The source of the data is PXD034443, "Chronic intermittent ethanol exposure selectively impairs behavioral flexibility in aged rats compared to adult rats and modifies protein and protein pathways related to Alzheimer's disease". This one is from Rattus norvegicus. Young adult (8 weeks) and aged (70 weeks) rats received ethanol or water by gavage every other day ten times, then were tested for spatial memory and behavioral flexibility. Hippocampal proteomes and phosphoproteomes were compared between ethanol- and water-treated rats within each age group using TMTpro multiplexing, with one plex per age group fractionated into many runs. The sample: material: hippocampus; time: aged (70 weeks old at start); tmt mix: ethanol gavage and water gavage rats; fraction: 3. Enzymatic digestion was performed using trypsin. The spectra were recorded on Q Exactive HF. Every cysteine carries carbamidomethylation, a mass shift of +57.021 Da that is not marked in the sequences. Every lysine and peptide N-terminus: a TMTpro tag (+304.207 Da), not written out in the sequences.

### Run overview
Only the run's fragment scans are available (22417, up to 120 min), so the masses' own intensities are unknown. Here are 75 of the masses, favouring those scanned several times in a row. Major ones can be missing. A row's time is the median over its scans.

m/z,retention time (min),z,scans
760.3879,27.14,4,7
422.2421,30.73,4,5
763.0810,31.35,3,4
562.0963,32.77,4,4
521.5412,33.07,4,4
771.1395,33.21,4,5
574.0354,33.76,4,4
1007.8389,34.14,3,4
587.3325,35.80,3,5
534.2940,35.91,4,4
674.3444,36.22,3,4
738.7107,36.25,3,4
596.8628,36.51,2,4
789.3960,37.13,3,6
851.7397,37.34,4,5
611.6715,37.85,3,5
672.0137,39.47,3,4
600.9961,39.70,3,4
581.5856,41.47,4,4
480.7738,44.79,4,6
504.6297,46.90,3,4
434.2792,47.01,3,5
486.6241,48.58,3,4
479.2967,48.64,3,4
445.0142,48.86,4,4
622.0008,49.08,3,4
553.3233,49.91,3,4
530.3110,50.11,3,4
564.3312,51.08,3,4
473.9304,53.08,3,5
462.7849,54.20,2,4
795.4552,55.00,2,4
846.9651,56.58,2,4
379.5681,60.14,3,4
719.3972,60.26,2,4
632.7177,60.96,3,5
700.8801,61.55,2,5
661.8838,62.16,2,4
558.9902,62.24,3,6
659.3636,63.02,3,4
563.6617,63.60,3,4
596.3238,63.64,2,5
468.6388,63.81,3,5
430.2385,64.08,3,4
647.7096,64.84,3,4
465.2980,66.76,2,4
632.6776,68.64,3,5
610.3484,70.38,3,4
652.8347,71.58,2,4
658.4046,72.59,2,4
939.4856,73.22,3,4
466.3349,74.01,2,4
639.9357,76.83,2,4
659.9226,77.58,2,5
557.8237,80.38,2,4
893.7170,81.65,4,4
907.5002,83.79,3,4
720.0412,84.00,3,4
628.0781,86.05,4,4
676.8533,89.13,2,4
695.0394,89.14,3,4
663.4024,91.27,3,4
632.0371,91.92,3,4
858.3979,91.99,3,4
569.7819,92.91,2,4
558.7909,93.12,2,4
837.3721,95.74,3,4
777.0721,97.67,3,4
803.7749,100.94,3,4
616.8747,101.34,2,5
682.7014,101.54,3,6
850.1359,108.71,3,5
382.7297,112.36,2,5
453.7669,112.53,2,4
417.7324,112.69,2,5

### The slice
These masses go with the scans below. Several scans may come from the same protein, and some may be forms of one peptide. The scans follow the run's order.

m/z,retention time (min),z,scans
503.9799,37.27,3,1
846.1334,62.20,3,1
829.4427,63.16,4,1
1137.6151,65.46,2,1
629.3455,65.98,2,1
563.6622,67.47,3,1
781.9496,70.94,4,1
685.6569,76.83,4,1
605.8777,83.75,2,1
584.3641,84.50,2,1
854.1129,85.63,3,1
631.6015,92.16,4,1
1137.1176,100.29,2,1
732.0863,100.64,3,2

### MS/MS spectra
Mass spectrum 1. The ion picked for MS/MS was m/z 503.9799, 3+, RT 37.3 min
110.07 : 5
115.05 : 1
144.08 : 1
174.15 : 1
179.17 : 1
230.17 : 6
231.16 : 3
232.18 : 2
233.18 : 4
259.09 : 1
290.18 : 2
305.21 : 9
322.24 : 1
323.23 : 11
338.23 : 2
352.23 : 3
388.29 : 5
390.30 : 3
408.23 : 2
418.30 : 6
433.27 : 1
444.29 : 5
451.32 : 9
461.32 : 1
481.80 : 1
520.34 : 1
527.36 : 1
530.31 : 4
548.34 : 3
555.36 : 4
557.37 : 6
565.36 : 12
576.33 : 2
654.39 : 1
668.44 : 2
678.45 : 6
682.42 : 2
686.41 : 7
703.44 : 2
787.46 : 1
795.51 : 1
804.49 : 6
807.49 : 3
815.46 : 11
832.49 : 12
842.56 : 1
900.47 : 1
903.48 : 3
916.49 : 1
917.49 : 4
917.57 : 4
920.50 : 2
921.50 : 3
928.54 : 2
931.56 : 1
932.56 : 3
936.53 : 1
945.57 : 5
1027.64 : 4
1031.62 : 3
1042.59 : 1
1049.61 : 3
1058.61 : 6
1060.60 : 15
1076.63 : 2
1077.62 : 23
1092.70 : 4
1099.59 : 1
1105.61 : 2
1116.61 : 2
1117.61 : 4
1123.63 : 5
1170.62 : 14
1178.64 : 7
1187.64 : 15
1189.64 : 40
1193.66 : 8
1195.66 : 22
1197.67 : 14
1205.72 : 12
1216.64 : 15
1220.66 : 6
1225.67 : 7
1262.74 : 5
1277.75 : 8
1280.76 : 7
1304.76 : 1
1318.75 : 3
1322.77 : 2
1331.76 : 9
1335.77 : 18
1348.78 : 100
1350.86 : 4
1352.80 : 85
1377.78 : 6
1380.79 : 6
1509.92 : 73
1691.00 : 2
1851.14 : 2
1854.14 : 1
Leading candidate: RIEELNK, very likely
Source protein: Metastasis-associated protein MTA1 (Mta1, Q62599)
Peak assignments:
b1^2: 231.16
tag ion: 305.21
b3^2: 352.23
b4-NH3^2: 408.23
y1: 451.32
b1: 461.32
b6^2: 530.31
y2-NH3: 548.34
b2-NH3: 557.37
y2: 565.36
y3: 678.45
b3-NH3: 686.41
b3: 703.44
a4: 804.49
y4: 807.49
b4-NH3: 815.46
b4: 832.49
a5: 917.57
b5-NH3: 928.54
y5: 936.53
b5: 945.57
b6-NH3: 1042.59
prec: 1509.92

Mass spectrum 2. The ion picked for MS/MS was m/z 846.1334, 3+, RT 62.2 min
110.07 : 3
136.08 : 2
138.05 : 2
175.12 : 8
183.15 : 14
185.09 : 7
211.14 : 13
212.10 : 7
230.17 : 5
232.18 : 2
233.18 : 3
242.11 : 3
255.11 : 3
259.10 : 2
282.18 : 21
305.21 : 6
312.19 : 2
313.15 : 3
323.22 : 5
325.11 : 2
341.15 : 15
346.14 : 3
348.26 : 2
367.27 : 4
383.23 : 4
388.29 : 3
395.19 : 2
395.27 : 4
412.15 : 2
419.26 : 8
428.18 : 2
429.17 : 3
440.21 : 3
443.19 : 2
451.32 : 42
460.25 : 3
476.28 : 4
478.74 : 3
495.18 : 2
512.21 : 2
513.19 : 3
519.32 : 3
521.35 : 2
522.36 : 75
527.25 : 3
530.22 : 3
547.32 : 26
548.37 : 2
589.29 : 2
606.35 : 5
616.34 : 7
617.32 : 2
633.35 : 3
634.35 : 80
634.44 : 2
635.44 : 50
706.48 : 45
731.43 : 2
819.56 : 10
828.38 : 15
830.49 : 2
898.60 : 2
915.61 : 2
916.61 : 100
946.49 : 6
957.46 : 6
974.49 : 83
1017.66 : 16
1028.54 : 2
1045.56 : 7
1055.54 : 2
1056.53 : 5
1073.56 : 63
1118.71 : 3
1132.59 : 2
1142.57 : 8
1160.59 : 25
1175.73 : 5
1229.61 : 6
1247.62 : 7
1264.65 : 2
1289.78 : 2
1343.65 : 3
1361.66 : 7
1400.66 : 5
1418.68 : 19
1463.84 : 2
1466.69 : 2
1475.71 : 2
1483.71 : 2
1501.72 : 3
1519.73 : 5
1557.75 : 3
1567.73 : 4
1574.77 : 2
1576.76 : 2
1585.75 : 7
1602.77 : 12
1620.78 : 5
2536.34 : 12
Leading candidate: NGASPNEVSSNGTTPLAIAK, near certain
Source protein: Ankyrin 1 (Ank1, A0ABK0LZJ1)
Peak assignments:
int PL-CO: 183.15
int SP: 185.09
int PL: 211.14
int PN: 212.10
int SNG: 259.10
int PLA: 282.18
tag ion: 305.21
int TPL: 312.19
int GASP: 313.15
int PNE: 341.15
int SSNG: 346.14
int TPLA: 383.23
int PLAI: 395.27
b1: 419.26
int SPNE: 428.18
int PNEV: 440.21
y1: 451.32
b2: 476.28
a3: 519.32
y2: 522.36
int PNEVS: 527.25
b3: 547.32
a4: 606.35
b4-H2O: 616.34
b4-NH3: 617.32
b4: 634.35
y3: 635.44
y4: 706.48
y5: 819.56
y6: 916.61
a7: 946.49
b7-NH3: 957.46
b7: 974.49
y7: 1017.66
a8: 1045.56
b8-H2O: 1055.54
b8-NH3: 1056.53
b8: 1073.56
y8: 1118.71
a9: 1132.59
b9-H2O: 1142.57
b9: 1160.59
y9: 1175.73
b10-H2O: 1229.61
b10: 1247.62
y10: 1289.78
b11-H2O: 1343.65
b11: 1361.66
b12-H2O: 1400.66
b12: 1418.68
y12: 1463.84
b13-H2O: 1501.72
b13: 1519.73
b14-H2O: 1602.77
b14: 1620.78

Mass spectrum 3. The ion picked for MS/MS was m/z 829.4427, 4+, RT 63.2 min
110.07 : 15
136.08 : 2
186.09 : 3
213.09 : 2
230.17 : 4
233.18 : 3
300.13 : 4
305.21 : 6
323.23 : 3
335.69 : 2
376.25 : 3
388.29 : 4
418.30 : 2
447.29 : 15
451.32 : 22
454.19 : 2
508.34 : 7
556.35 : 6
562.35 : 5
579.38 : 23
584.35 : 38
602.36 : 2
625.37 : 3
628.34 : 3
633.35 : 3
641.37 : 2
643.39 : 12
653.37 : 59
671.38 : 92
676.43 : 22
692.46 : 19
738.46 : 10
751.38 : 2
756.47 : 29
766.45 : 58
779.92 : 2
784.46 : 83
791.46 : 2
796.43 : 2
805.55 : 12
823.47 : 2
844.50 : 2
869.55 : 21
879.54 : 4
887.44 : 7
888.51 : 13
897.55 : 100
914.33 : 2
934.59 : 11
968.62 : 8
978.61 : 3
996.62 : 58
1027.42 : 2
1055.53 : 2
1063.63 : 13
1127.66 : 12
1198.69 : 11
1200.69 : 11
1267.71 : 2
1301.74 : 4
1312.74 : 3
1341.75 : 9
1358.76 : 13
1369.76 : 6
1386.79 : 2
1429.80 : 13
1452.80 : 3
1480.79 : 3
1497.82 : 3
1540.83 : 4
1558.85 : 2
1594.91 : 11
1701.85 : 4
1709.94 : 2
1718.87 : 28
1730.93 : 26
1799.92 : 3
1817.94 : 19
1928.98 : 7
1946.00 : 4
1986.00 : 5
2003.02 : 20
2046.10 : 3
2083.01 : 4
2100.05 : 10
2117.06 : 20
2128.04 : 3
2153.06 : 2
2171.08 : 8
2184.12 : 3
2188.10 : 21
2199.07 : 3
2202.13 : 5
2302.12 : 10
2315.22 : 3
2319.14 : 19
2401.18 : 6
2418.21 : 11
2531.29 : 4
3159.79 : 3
Leading candidate: AAHSIIVMANGQVCEAGTHEELLQK, near certain
Source protein: Mitochondrial potassium channel ATP-binding subunit (Abcb8, Q5RKI8)
Peak assignments:
imm H: 110.07
int AN: 186.09
int NGQ: 300.13
tag ion: 305.21
b1: 376.25
b2: 447.29
y1: 451.32
a3: 556.35
y2-NH3: 562.35
y2: 579.38
b3: 584.35
a4: 643.39
b4-H2O: 653.37
b4: 671.38
y3: 692.46
b19^3: 751.38
a5: 756.47
b5-H2O: 766.45
y11^2: 779.92
b5: 784.46
y4: 805.55
a6: 869.55
b6-H2O: 879.54
b6: 897.55
y5: 934.59
a7: 968.62
b7-H2O: 978.61
b7: 996.62
y6: 1063.63
b8: 1127.66
b9: 1198.69
y7: 1200.69
y8: 1301.74
b10: 1312.74
y9: 1358.76
b11: 1369.76
y10: 1429.80
b12-NH3: 1480.79
b12: 1497.82
y11-H2O: 1540.83
y11: 1558.85
y12-NH3: 1701.85
y12: 1718.87
y13-H2O: 1799.92
y13: 1817.94
y14-NH3: 1928.98
y14: 1946.00
y15-NH3: 1986.00
y15: 2003.02
y16-NH3: 2100.05
y16: 2117.06
y17-NH3: 2171.08
y17: 2188.10
y18-NH3: 2302.12
y18: 2319.14
y19-NH3: 2401.18
y19: 2418.21
y20: 2531.29

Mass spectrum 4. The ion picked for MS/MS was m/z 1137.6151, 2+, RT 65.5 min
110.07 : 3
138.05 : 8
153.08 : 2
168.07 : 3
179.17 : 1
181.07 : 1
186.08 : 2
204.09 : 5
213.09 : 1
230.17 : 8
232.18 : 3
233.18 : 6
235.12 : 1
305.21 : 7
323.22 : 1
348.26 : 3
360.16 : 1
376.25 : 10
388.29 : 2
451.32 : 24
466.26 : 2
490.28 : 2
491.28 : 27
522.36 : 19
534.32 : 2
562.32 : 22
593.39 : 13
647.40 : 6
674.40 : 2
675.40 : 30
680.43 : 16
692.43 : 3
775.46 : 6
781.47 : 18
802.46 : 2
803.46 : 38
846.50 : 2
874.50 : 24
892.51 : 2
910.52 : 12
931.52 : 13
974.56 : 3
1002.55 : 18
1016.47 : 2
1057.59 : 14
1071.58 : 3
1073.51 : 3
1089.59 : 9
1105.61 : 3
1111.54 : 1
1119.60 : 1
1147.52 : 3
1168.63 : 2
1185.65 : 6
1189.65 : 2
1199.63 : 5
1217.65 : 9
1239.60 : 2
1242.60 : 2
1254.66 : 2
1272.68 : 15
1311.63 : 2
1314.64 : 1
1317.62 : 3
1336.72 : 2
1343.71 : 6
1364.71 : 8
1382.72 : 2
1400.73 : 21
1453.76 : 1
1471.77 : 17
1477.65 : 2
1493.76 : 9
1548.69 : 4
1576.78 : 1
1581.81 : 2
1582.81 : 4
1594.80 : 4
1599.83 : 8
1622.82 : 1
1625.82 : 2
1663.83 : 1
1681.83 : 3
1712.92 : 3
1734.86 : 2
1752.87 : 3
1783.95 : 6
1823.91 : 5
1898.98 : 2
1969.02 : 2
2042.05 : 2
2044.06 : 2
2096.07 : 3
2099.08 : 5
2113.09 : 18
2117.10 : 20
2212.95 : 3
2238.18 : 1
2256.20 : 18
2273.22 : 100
Leading candidate: ADALQAGASQFETSAAK, near certain
Source protein: Vesicle-associated membrane protein 3 (Vamp3, P63025) (or a close relative)
Peak assignments:
tag ion: 305.21
a1: 348.26
b1: 376.25
y1: 451.32
b2: 491.28
y2: 522.36
a3: 534.32
b3: 562.32
y3: 593.39
a4: 647.40
b4: 675.40
y4: 680.43
a5: 775.46
y5: 781.47
b5: 803.46
a6: 846.50
b6: 874.50
y6-H2O: 892.51
y6: 910.52
b7: 931.52
a8: 974.56
b8: 1002.55
y7: 1057.59
b9-H2O: 1071.58
b9: 1089.59
y8-NH3: 1168.63
y8: 1185.65
a10: 1189.65
b10-H2O: 1199.63
b10: 1217.65
y9-H2O: 1254.66
y9: 1272.68
a11: 1336.72
y10: 1343.71
b11: 1364.71
y11-H2O: 1382.72
y11: 1400.73
y12-H2O: 1453.76
y12: 1471.77
b12: 1493.76
b13-H2O: 1576.78
y13-H2O: 1581.81
y13-NH3: 1582.81
b13: 1594.80
y13: 1599.83
b14-H2O: 1663.83
b14: 1681.83
y14: 1712.92
b15-H2O: 1734.86
b15: 1752.87
y15: 1783.95
b16: 1823.91
y16: 1898.98

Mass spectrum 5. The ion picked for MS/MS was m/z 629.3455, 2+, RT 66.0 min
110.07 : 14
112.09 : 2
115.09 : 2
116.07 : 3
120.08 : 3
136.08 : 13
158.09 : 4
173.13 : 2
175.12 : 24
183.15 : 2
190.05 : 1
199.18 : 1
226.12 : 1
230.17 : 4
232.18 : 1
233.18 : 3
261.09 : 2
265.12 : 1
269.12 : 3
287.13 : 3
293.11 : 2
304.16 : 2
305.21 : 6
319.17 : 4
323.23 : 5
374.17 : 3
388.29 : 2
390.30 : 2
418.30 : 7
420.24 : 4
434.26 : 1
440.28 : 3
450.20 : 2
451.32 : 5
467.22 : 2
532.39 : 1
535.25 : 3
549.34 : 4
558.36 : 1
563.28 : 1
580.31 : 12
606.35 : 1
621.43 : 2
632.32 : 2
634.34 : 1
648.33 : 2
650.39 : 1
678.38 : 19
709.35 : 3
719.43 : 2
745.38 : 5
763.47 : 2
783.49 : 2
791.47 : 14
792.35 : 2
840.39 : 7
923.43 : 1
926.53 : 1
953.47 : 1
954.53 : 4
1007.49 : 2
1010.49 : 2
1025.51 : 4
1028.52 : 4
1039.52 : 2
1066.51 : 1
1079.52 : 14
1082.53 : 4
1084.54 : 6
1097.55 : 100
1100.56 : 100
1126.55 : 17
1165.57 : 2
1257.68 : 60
Leading candidate: LMELYER, near certain
Source protein: ATP binding cassette subfamily F member 2 (Abcf2, A0A096MIV5)
Peak assignments:
imm R-NH3: 112.09
imm Y: 136.08
y1-NH3: 158.09
y1: 175.12
y2-NH3: 287.13
y2: 304.16
tag ion: 305.21
int MEL: 374.17
a1: 390.30
b1: 418.30
y3-NH3: 450.20
y3: 467.22
b2: 549.34
y4-NH3: 563.28
y4: 580.31
a3: 650.39
b3: 678.38
y5: 709.35
a4: 763.47
b4: 791.47
y6: 840.39
a5: 926.53
b5: 954.53
prec: 1257.68

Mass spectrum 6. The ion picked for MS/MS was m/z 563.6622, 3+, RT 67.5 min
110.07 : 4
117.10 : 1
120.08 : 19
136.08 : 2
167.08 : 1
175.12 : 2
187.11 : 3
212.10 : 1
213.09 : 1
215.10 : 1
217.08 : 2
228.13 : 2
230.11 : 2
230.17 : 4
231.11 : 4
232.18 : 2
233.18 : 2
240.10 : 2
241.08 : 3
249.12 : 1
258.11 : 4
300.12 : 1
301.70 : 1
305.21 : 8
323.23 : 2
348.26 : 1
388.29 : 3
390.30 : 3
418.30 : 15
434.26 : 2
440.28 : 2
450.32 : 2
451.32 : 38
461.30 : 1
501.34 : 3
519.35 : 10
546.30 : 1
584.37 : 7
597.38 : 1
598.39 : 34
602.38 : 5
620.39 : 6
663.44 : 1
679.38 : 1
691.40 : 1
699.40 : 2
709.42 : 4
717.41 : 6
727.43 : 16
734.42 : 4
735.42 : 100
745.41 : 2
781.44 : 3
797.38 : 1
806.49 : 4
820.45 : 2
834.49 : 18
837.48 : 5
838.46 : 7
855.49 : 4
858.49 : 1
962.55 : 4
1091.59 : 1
Leading candidate: LTTDVQEFK, near certain
Source protein: Mitochondrial potassium channel ATP-binding subunit (Abcb8, Q5RKI8)
Peak assignments:
imm F: 120.08
int DV-CO: 187.11
int DV: 215.10
int TD: 217.08
int VQ: 228.13
int QE-CO: 230.11
int QE-H2O: 240.10
int QE: 258.11
tag ion: 305.21
a1: 390.30
b1: 418.30
y1: 451.32
b2-H2O: 501.34
b2: 519.35
y2: 598.39
b3-H2O: 602.38
b3: 620.39
y3-H2O: 709.42
b4-H2O: 717.41
y3: 727.43
b4: 735.42
a5: 806.49
b5: 834.49
y4-H2O: 837.48
y4-NH3: 838.46
y4: 855.49
b6: 962.55
b7: 1091.59

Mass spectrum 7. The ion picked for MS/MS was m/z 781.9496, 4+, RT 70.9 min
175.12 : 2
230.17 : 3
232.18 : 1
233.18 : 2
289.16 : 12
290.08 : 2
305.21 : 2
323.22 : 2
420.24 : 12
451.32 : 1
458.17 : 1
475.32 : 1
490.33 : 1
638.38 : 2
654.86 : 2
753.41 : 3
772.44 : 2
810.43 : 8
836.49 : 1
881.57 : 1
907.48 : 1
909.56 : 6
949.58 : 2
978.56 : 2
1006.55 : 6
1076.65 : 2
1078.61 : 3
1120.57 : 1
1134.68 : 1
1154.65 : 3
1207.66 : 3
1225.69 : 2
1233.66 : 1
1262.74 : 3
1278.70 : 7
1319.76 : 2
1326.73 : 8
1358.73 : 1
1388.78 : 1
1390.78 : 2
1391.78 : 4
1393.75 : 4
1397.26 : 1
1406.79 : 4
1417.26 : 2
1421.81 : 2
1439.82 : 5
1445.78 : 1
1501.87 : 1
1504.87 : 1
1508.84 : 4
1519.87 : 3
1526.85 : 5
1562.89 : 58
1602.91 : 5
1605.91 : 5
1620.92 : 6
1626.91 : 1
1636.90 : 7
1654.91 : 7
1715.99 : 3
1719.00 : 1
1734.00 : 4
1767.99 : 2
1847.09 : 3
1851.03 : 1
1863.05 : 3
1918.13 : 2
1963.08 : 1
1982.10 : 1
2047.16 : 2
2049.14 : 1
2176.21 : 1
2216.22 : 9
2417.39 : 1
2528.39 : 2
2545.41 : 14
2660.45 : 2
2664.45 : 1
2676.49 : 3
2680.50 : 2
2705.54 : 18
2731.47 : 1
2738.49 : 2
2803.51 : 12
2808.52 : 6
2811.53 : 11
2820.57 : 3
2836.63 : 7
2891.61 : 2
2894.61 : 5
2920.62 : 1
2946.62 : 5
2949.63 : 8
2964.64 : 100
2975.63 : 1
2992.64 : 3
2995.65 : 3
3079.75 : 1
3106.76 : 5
Leading candidate: N[Deamidated]GKPAGQGSITILAEEIKDNR, near certain
Source protein: Copine 3 (Cpne3, D3ZLA3)
Peak assignments:
y1: 175.12
y2: 289.16
tag ion: 305.21
b1: 420.24
y4: 836.49
a3: 881.57
b3: 909.56
y5: 949.58
y6: 1078.61
b6: 1134.68
y7: 1207.66
b7: 1262.74
y8: 1278.70
b8: 1319.76
b9-H2O: 1388.78
y9: 1391.78
b9: 1406.79
b10-H2O: 1501.87
y10: 1504.87
b10: 1519.87
prec^2: 1562.89
b11-H2O: 1602.91
y11: 1605.91
b11: 1620.92
b12-H2O: 1715.99
y12: 1719.00
b12: 1734.00
b13: 1847.09
y14: 1863.05
b14: 1918.13
b15: 2047.16
b16: 2176.21
y18: 2216.22
y20: 2705.54
b19: 2836.63

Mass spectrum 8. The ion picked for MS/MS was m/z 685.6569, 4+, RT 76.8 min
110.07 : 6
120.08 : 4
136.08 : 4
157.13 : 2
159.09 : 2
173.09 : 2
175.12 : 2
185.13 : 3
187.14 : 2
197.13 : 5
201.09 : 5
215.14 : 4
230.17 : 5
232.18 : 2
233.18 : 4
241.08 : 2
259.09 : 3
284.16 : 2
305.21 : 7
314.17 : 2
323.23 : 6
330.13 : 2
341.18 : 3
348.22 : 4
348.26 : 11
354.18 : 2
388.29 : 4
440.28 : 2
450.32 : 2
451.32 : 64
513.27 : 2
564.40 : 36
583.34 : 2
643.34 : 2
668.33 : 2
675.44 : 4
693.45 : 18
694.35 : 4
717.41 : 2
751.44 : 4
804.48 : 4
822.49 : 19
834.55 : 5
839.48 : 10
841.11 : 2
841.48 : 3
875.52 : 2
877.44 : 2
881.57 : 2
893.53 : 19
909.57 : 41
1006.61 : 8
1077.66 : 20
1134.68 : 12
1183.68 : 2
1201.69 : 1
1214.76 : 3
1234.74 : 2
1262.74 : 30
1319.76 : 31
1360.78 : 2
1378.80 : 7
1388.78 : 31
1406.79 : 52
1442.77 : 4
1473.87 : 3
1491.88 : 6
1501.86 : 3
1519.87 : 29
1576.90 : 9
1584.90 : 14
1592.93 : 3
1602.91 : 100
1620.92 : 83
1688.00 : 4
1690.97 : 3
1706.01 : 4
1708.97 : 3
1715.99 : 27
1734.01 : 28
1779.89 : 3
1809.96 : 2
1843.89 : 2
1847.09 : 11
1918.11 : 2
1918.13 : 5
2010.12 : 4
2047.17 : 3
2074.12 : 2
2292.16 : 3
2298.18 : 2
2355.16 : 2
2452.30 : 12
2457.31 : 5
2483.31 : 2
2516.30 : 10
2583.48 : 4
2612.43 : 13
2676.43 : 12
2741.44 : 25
Against scan 7, this peptide measures about 385.17 Da lighter. Recurring here: scan 7's b8, b9, b10, b11, b12, b13, b14 and b15. Moved by the same mass: scan 7's y4 to 451.32 (y1 here), y5 to 564.40 (y2 here), y6 to 693.45 (y3 here), y7 to 822.49 (y4 here), y8 to 893.53 (y5 here).
Leading candidate: N[Deamidated]GKPAGQGSITILAEEIK, near certain
Source protein: Copine 3 (Cpne3, D3ZLA3)
Peak assignments:
int LA-CO: 157.13
int AE-CO: 173.09
int LA: 185.13
int IT-CO: 187.14
int IT-H2O: 197.13
int AE: 201.09
int IT: 215.14
int EE-H2O: 241.08
int EE: 259.09
tag ion: 305.21
int LAE: 314.17
int AEE: 330.13
int PAGQ: 354.18
y1: 451.32
y2: 564.40
y3-H2O: 675.44
y3: 693.45
b10-H2O^2: 751.44
y4-H2O: 804.48
y4: 822.49
y5-H2O: 875.52
a3: 881.57
y5: 893.53
b3: 909.57
b4: 1006.61
b5: 1077.66
b6: 1134.68
a7: 1234.74
b7: 1262.74
b8: 1319.76
a9: 1378.80
b9-H2O: 1388.78
b9: 1406.79
a10: 1491.88
b10-H2O: 1501.86
b10: 1519.87
a11: 1592.93
b11-H2O: 1602.91
b11: 1620.92
a12: 1706.01
b12-H2O: 1715.99
b12: 1734.01
b13: 1847.09
b14: 1918.13
b15: 2047.17

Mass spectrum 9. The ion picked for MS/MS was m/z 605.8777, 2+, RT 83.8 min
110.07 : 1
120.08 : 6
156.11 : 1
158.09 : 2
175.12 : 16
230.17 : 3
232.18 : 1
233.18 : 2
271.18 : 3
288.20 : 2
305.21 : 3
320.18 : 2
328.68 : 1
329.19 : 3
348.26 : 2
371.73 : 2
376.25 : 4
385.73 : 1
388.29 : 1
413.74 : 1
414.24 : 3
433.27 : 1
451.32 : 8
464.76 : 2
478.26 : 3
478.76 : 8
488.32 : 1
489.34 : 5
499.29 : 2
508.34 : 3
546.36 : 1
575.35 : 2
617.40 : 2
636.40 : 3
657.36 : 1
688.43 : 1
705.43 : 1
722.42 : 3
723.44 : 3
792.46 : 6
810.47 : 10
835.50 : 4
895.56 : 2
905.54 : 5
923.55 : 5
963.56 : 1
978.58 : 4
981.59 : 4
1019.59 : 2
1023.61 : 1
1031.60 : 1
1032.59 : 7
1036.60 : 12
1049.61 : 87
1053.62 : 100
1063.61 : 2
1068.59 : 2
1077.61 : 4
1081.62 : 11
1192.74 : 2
Leading candidate: ALFSSLLR, near certain
Source protein: Mitochondrial potassium channel ATP-binding subunit (Abcb8, Q5RKI8)
Peak assignments:
imm F: 120.08
y1-NH3: 158.09
y1: 175.12
y2-NH3: 271.18
y2: 288.20
tag ion: 305.21
a1: 348.26
b1: 376.25
y4: 488.32
b2: 489.34
y5: 575.35
b3: 636.40
b4-H2O: 705.43
y6: 722.42
b4: 723.44
b5-H2O: 792.46
b5: 810.47
y7: 835.50
a6: 895.56
b6-H2O: 905.54
b6: 923.55

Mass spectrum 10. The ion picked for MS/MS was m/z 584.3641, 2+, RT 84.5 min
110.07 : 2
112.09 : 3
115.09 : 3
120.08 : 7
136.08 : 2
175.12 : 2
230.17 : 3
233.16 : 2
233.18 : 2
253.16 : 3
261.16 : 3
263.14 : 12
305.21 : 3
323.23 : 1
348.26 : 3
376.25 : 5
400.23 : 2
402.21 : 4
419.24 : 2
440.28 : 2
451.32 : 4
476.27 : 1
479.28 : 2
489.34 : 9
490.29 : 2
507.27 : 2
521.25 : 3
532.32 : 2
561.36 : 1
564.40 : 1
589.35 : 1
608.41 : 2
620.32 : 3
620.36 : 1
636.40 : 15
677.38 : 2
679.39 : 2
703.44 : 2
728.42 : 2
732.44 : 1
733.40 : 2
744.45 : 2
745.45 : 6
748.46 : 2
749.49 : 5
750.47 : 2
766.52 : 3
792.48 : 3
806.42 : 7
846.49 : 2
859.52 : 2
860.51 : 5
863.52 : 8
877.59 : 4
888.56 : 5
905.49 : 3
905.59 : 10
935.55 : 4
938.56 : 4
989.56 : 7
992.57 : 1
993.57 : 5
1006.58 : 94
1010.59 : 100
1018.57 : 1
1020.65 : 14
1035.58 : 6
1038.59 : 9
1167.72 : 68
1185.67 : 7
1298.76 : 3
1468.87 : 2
Leading candidate: ALFIRPF, near certain
Source protein: ATP binding cassette subfamily F member 2 (Abcf2, A0A096MIV5)
Peak assignments:
imm R-NH3: 112.09
imm F: 120.08
y2: 263.14
tag ion: 305.21
a1: 348.26
b1: 376.25
y3-NH3: 402.21
y3: 419.24
b2: 489.34
y4: 532.32
a3: 608.41
b3: 636.40
y5: 679.39
b4: 749.49
y6: 792.48
a5: 877.59
b5-NH3: 888.56
b5: 905.59
prec: 1167.72

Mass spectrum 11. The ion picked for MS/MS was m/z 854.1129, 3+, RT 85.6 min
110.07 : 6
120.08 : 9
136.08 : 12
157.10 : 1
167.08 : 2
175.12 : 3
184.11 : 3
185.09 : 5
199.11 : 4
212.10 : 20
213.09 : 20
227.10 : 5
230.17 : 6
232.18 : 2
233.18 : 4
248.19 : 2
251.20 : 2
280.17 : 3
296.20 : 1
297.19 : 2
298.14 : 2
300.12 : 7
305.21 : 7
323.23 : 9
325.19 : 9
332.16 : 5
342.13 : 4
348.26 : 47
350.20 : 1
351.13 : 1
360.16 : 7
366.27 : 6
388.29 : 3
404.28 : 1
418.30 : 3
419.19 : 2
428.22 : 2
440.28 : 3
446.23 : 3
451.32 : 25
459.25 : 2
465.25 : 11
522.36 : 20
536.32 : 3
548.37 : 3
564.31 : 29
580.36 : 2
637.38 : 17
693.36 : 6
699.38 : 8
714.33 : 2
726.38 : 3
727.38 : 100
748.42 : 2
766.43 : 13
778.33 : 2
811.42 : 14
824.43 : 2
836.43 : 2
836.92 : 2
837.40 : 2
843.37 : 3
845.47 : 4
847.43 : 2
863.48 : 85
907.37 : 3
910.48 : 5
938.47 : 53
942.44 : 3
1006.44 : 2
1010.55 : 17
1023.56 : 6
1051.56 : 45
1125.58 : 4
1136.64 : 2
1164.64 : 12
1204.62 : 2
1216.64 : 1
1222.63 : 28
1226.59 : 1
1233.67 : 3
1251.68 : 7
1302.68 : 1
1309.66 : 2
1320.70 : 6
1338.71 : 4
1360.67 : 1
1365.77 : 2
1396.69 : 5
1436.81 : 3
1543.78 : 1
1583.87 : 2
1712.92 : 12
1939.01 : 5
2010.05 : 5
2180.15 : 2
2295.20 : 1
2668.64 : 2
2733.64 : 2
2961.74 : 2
Leading candidate: CVYPNLLSSPDFPEDAK, near certain
Source protein: Alanine aminotransferase 1 (Gpt, P25409)
Peak assignments:
imm F: 120.08
imm Y: 136.08
int SP-CO: 157.10
int SP-H2O: 167.08
int PN-CO: 184.11
int SP: 185.09
int PE-CO: 199.11
int PN: 212.10
int PD: 213.09
int PE: 227.10
int SPD: 300.12
tag ion: 305.21
int PNL: 325.19
int PED: 342.13
int PDF: 360.16
y1: 451.32
b1: 465.25
y2: 522.36
a2: 536.32
b2: 564.31
y3: 637.38
a3: 699.38
b3: 727.38
y4-H2O: 748.42
y4: 766.43
b4: 824.43
y5-H2O: 845.47
y5: 863.48
a5: 910.48
b5: 938.47
y6: 1010.55
a6: 1023.56
b6: 1051.56
y7: 1125.58
a7: 1136.64
b7: 1164.64
y8-H2O: 1204.62
y8: 1222.63
b8-H2O: 1233.67
b8: 1251.68
y9: 1309.66
b9-H2O: 1320.70
b9: 1338.71
y10: 1396.69

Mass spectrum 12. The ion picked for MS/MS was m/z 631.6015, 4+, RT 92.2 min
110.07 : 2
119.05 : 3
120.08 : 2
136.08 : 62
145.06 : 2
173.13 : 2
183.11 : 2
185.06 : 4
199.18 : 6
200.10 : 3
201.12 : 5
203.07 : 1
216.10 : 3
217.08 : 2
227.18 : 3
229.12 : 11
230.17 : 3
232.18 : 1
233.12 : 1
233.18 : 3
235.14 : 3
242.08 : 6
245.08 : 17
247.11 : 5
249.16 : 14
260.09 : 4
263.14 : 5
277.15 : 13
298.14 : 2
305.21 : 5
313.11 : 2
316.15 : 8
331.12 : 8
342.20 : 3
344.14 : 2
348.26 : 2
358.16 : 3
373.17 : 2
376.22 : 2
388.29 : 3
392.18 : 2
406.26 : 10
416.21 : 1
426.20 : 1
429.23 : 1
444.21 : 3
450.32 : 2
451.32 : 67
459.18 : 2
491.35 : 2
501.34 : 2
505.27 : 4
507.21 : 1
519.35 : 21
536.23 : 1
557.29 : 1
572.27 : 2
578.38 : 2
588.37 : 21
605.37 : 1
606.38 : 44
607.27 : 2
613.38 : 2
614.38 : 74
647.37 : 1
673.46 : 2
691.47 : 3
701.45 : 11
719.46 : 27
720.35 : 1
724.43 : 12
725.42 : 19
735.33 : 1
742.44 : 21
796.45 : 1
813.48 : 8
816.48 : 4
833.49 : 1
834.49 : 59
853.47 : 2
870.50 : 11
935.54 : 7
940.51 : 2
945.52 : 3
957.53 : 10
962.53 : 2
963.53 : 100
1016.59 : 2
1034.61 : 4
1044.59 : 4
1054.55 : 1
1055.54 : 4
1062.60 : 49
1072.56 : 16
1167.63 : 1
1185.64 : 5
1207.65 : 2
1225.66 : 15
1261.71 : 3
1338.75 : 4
Leading candidate: TLSLDEVYLIDSGAQYK, near certain
Source protein: Xaa-Pro aminopeptidase 1 (Xpnpep1, O54975)
Peak assignments:
imm Y: 136.08
int SG: 145.06
int LS-CO: 173.13
int LS-H2O: 183.11
int DS-H2O: 185.06
int LI-CO: 199.18
int AQ: 200.10
int LS: 201.12
int DS: 203.07
int SGA: 216.10
int DE-CO: 217.08
int LI: 227.18
int LD: 229.12
int VY-CO: 235.14
int DSG-H2O: 242.08
int DE: 245.08
int YL-CO: 249.16
int DSG: 260.09
int VY: 263.14
int YL: 277.15
int SLD-H2O: 298.14
tag ion: 305.21
int SLD: 316.15
int DSGA: 331.12
int LID: 342.20
int DEV: 344.14
int LDE: 358.16
int IDSG: 373.17
int VYL: 376.22
int EVY: 392.18
b1: 406.26
int LSLD: 429.23
y1: 451.32
a2: 491.35
b2-H2O: 501.34
int EVYL: 505.27
int DEVY: 507.21
b2: 519.35
a3: 578.38
b3-H2O: 588.37
b3: 606.38
y2: 614.38
a4: 691.47
b4-H2O: 701.45
b4: 719.46
y3-H2O: 724.43
y3-NH3: 725.42
y3: 742.44
y4-NH3: 796.45
y4: 813.48
b5-H2O: 816.48
b5: 834.49
y5-NH3: 853.47
y5: 870.50
a6: 935.54
y6-NH3: 940.51
b6-H2O: 945.52
y6: 957.53
b6: 963.53
a7: 1034.61
b7-H2O: 1044.59
y7-H2O: 1054.55
y7-NH3: 1055.54
b7: 1062.60
y7: 1072.56
y8-H2O: 1167.63
y8: 1185.64
b8-H2O: 1207.65
b8: 1225.66
b9: 1338.75

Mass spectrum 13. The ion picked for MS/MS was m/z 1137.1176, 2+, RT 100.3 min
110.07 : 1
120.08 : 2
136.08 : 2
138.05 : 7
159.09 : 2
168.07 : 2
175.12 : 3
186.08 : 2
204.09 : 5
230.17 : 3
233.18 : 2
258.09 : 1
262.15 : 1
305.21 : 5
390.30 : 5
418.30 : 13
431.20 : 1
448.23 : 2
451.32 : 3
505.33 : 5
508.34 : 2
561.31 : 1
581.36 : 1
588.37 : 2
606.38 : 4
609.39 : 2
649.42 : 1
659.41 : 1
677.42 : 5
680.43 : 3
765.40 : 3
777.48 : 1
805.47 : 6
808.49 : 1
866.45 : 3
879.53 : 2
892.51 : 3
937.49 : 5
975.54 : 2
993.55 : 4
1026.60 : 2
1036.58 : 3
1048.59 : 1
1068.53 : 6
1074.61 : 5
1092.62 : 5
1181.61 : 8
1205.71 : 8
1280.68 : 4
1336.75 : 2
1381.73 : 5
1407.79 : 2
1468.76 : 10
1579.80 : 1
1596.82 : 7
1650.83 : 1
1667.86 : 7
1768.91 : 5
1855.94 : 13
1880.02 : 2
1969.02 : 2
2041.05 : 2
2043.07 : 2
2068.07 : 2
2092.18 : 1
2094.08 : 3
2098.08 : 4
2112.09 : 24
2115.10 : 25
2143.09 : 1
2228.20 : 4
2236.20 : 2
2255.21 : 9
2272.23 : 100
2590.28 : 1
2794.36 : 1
Leading candidate: LSTAQSTVLMATGFIWSR, near certain
Source protein: Mitochondrial pyruvate carrier 2 (Mpc2, P38718)
Peak assignments:
imm F: 120.08
imm W: 159.09
y1: 175.12
y2: 262.15
tag ion: 305.21
a1: 390.30
b1: 418.30
y3-NH3: 431.20
y3: 448.23
b2: 505.33
y4: 561.31
b3-H2O: 588.37
b3: 606.38
a4: 649.42
b4-H2O: 659.41
b4: 677.42
y6: 765.40
a5: 777.48
b5: 805.47
y7: 866.45
b6: 892.51
y8: 937.49
b7-H2O: 975.54
b7: 993.55
y9: 1068.53
b8-H2O: 1074.61
b8: 1092.62
y10: 1181.61
b9: 1205.71
y11: 1280.68
b10: 1336.75
y12: 1381.73
b11: 1407.79
y13: 1468.76
y14-NH3: 1579.80
y14: 1596.82
y15-NH3: 1650.83
y15: 1667.86
y16: 1768.91
y17: 1855.94

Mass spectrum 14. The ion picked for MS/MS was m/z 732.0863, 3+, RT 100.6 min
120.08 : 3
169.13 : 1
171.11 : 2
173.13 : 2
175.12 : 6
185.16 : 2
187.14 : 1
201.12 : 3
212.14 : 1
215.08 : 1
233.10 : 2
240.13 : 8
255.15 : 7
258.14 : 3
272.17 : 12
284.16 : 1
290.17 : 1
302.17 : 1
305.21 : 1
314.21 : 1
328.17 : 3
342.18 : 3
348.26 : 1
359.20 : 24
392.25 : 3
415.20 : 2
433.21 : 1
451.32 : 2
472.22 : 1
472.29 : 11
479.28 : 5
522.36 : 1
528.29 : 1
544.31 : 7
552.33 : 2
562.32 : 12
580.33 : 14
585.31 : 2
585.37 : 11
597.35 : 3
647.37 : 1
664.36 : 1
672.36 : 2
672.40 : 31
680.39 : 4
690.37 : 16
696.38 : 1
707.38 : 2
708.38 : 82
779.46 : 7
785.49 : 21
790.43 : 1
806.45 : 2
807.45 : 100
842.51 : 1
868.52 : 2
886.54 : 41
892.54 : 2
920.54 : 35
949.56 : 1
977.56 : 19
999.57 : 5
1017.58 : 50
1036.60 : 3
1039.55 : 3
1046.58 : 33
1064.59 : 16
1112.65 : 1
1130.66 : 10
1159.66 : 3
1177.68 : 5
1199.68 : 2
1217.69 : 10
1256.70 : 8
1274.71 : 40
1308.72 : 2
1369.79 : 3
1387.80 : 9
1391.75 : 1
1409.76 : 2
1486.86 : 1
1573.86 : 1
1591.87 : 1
Leading candidate: SSTQVIGSLMTLSILSPR, near certain
Source protein: Mitochondrial potassium channel ATP-binding subunit (Abcb8, Q5RKI8)
Peak assignments:
int IG: 171.11
int SL-CO: 173.13
y1: 175.12
int SL: 201.12
int MT-H2O: 215.08
int MT: 233.10
int IGS-H2O: 240.13
y2-NH3: 255.15
int IGS: 258.14
y2: 272.17
int TLS-H2O: 284.16
int TLS: 302.17
tag ion: 305.21
int LSI: 314.21
y3-NH3: 342.18
y3: 359.20
b1: 392.25
int SLMT: 433.21
y4: 472.29
b2: 479.28
a3: 552.33
b3-H2O: 562.32
b3: 580.33
y5: 585.37
y6: 672.40
a4: 680.39
b4-H2O: 690.37
b4: 708.38
a5: 779.46
y7: 785.49
b5-NH3: 790.43
b5: 807.45
y8-H2O: 868.52
y8: 886.54
a6: 892.54
b6: 920.54
a7: 949.56
b7: 977.56
y9-H2O: 999.57
y9: 1017.58
a8: 1036.60
b8-H2O: 1046.58
b8: 1064.59
y10-H2O: 1112.65
y10: 1130.66
b9-H2O: 1159.66
b9: 1177.68
y11-H2O: 1199.68
y11: 1217.69
y12-H2O: 1256.70
y12: 1274.71
b10: 1308.72
y13-H2O: 1369.79
y13: 1387.80
b11-H2O: 1391.75
b11: 1409.76
y14: 1486.86
b13-H2O: 1591.87

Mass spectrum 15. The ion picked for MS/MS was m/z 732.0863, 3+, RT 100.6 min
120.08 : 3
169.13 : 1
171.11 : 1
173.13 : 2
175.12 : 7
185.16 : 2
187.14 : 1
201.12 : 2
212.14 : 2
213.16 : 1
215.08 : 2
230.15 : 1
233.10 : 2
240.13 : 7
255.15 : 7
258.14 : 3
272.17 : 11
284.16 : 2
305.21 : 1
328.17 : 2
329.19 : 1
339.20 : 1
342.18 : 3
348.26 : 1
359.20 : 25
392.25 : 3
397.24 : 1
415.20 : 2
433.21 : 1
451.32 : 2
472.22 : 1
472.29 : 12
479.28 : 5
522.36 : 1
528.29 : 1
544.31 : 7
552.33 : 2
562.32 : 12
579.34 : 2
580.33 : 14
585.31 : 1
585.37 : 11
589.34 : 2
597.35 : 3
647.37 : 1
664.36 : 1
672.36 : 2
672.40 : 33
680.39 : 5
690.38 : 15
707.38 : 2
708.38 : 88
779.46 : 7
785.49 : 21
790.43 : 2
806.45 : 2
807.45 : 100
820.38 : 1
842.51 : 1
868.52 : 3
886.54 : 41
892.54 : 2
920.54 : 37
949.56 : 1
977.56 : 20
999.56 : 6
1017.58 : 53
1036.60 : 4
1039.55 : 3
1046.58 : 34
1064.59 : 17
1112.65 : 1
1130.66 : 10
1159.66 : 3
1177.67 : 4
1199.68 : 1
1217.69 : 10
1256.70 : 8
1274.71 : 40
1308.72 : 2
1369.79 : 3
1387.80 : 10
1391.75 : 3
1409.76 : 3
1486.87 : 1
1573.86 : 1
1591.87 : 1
The same precursor as scan 14 and at about the same time. The peaks in common include that scan's y7, y8, y9, y10, y11, y12, y13 and y14.
Leading candidate: SSTQVIGSLMTLSILSPR, near certain
Source protein: Mitochondrial potassium channel ATP-binding subunit (Abcb8, Q5RKI8)
Peak assignments:
int IG: 171.11
int SL-CO: 173.13
y1: 175.12
int VI-CO: 185.16
int SL: 201.12
int VI: 213.16
int MT-H2O: 215.08
int MT: 233.10
int IGS-H2O: 240.13
y2-NH3: 255.15
int IGS: 258.14
y2: 272.17
tag ion: 305.21
y3-NH3: 342.18
y3: 359.20
b1: 392.25
int SLMT: 433.21
y4: 472.29
b2: 479.28
a3: 552.33
b3-H2O: 562.32
b3: 580.33
y5: 585.37
y6: 672.40
a4: 680.39
b4-H2O: 690.38
b4: 708.38
a5: 779.46
y7: 785.49
b5-NH3: 790.43
b5: 807.45
y8-H2O: 868.52
y8: 886.54
a6: 892.54
b6: 920.54
a7: 949.56
b7: 977.56
y9-H2O: 999.56
y9: 1017.58
a8: 1036.60
b8-H2O: 1046.58
b8: 1064.59
y10-H2O: 1112.65
y10: 1130.66
b9-H2O: 1159.66
b9: 1177.67
y11-H2O: 1199.68
y11: 1217.69
y12-H2O: 1256.70
y12: 1274.71
b10: 1308.72
y13-H2O: 1369.79
y13: 1387.80
b11-H2O: 1391.75
b11: 1409.76
y14: 1486.87
b13-H2O: 1591.87

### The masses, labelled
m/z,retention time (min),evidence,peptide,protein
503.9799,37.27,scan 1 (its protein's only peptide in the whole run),RIEELNK,Mta1 (rests on one peptide)
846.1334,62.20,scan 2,NGASPNEVSSNGTTPLAIAK,Ank1
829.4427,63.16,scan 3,AAHSIIVMANGQVCEAGTHEELLQK,Abcb8
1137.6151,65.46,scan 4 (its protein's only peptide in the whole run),ADALQAGASQFETSAAK,Vamp3 (or a close relative) (rests on one peptide)
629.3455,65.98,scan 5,LMELYER,Abcf2
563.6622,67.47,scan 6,LTTDVQEFK,Abcb8
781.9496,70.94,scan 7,N[Deamidated]GKPAGQGSITILAEEIKDNR,Cpne3
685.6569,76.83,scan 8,N[Deamidated]GKPAGQGSITILAEEIK,Cpne3
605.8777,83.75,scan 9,ALFSSLLR,Abcb8
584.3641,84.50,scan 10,ALFIRPF,Abcf2
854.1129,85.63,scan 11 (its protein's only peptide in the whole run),CVYPNLLSSPDFPEDAK,Gpt (rests on one peptide)
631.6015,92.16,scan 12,TLSLDEVYLIDSGAQYK,Xpnpep1
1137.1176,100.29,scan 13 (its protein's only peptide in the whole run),LSTAQSTVLMATGFIWSR,Mpc2 (rests on one peptide)
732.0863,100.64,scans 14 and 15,SSTQVIGSLMTLSILSPR,Abcb8

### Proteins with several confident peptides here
- Scans 3, 6, 9, 14 and 15: 4 peptides of Mitochondrial potassium channel ATP-binding subunit (Abcb8, Q5RKI8). These scans cover residues 212-219, 237-245, 258-275 and 657-681 of its 714 residues.
- Scans 5 and 10: 2 peptides of ATP binding cassette subfamily F member 2 (Abcf2, A0A096MIV5). These scans cover residues 193-199 and 246-252 of its 627 residues.
- Scans 7 and 8: 2 peptides of Copine 3 (Cpne3, D3ZLA3). These scans cover residues 214-234 of its 628 residues.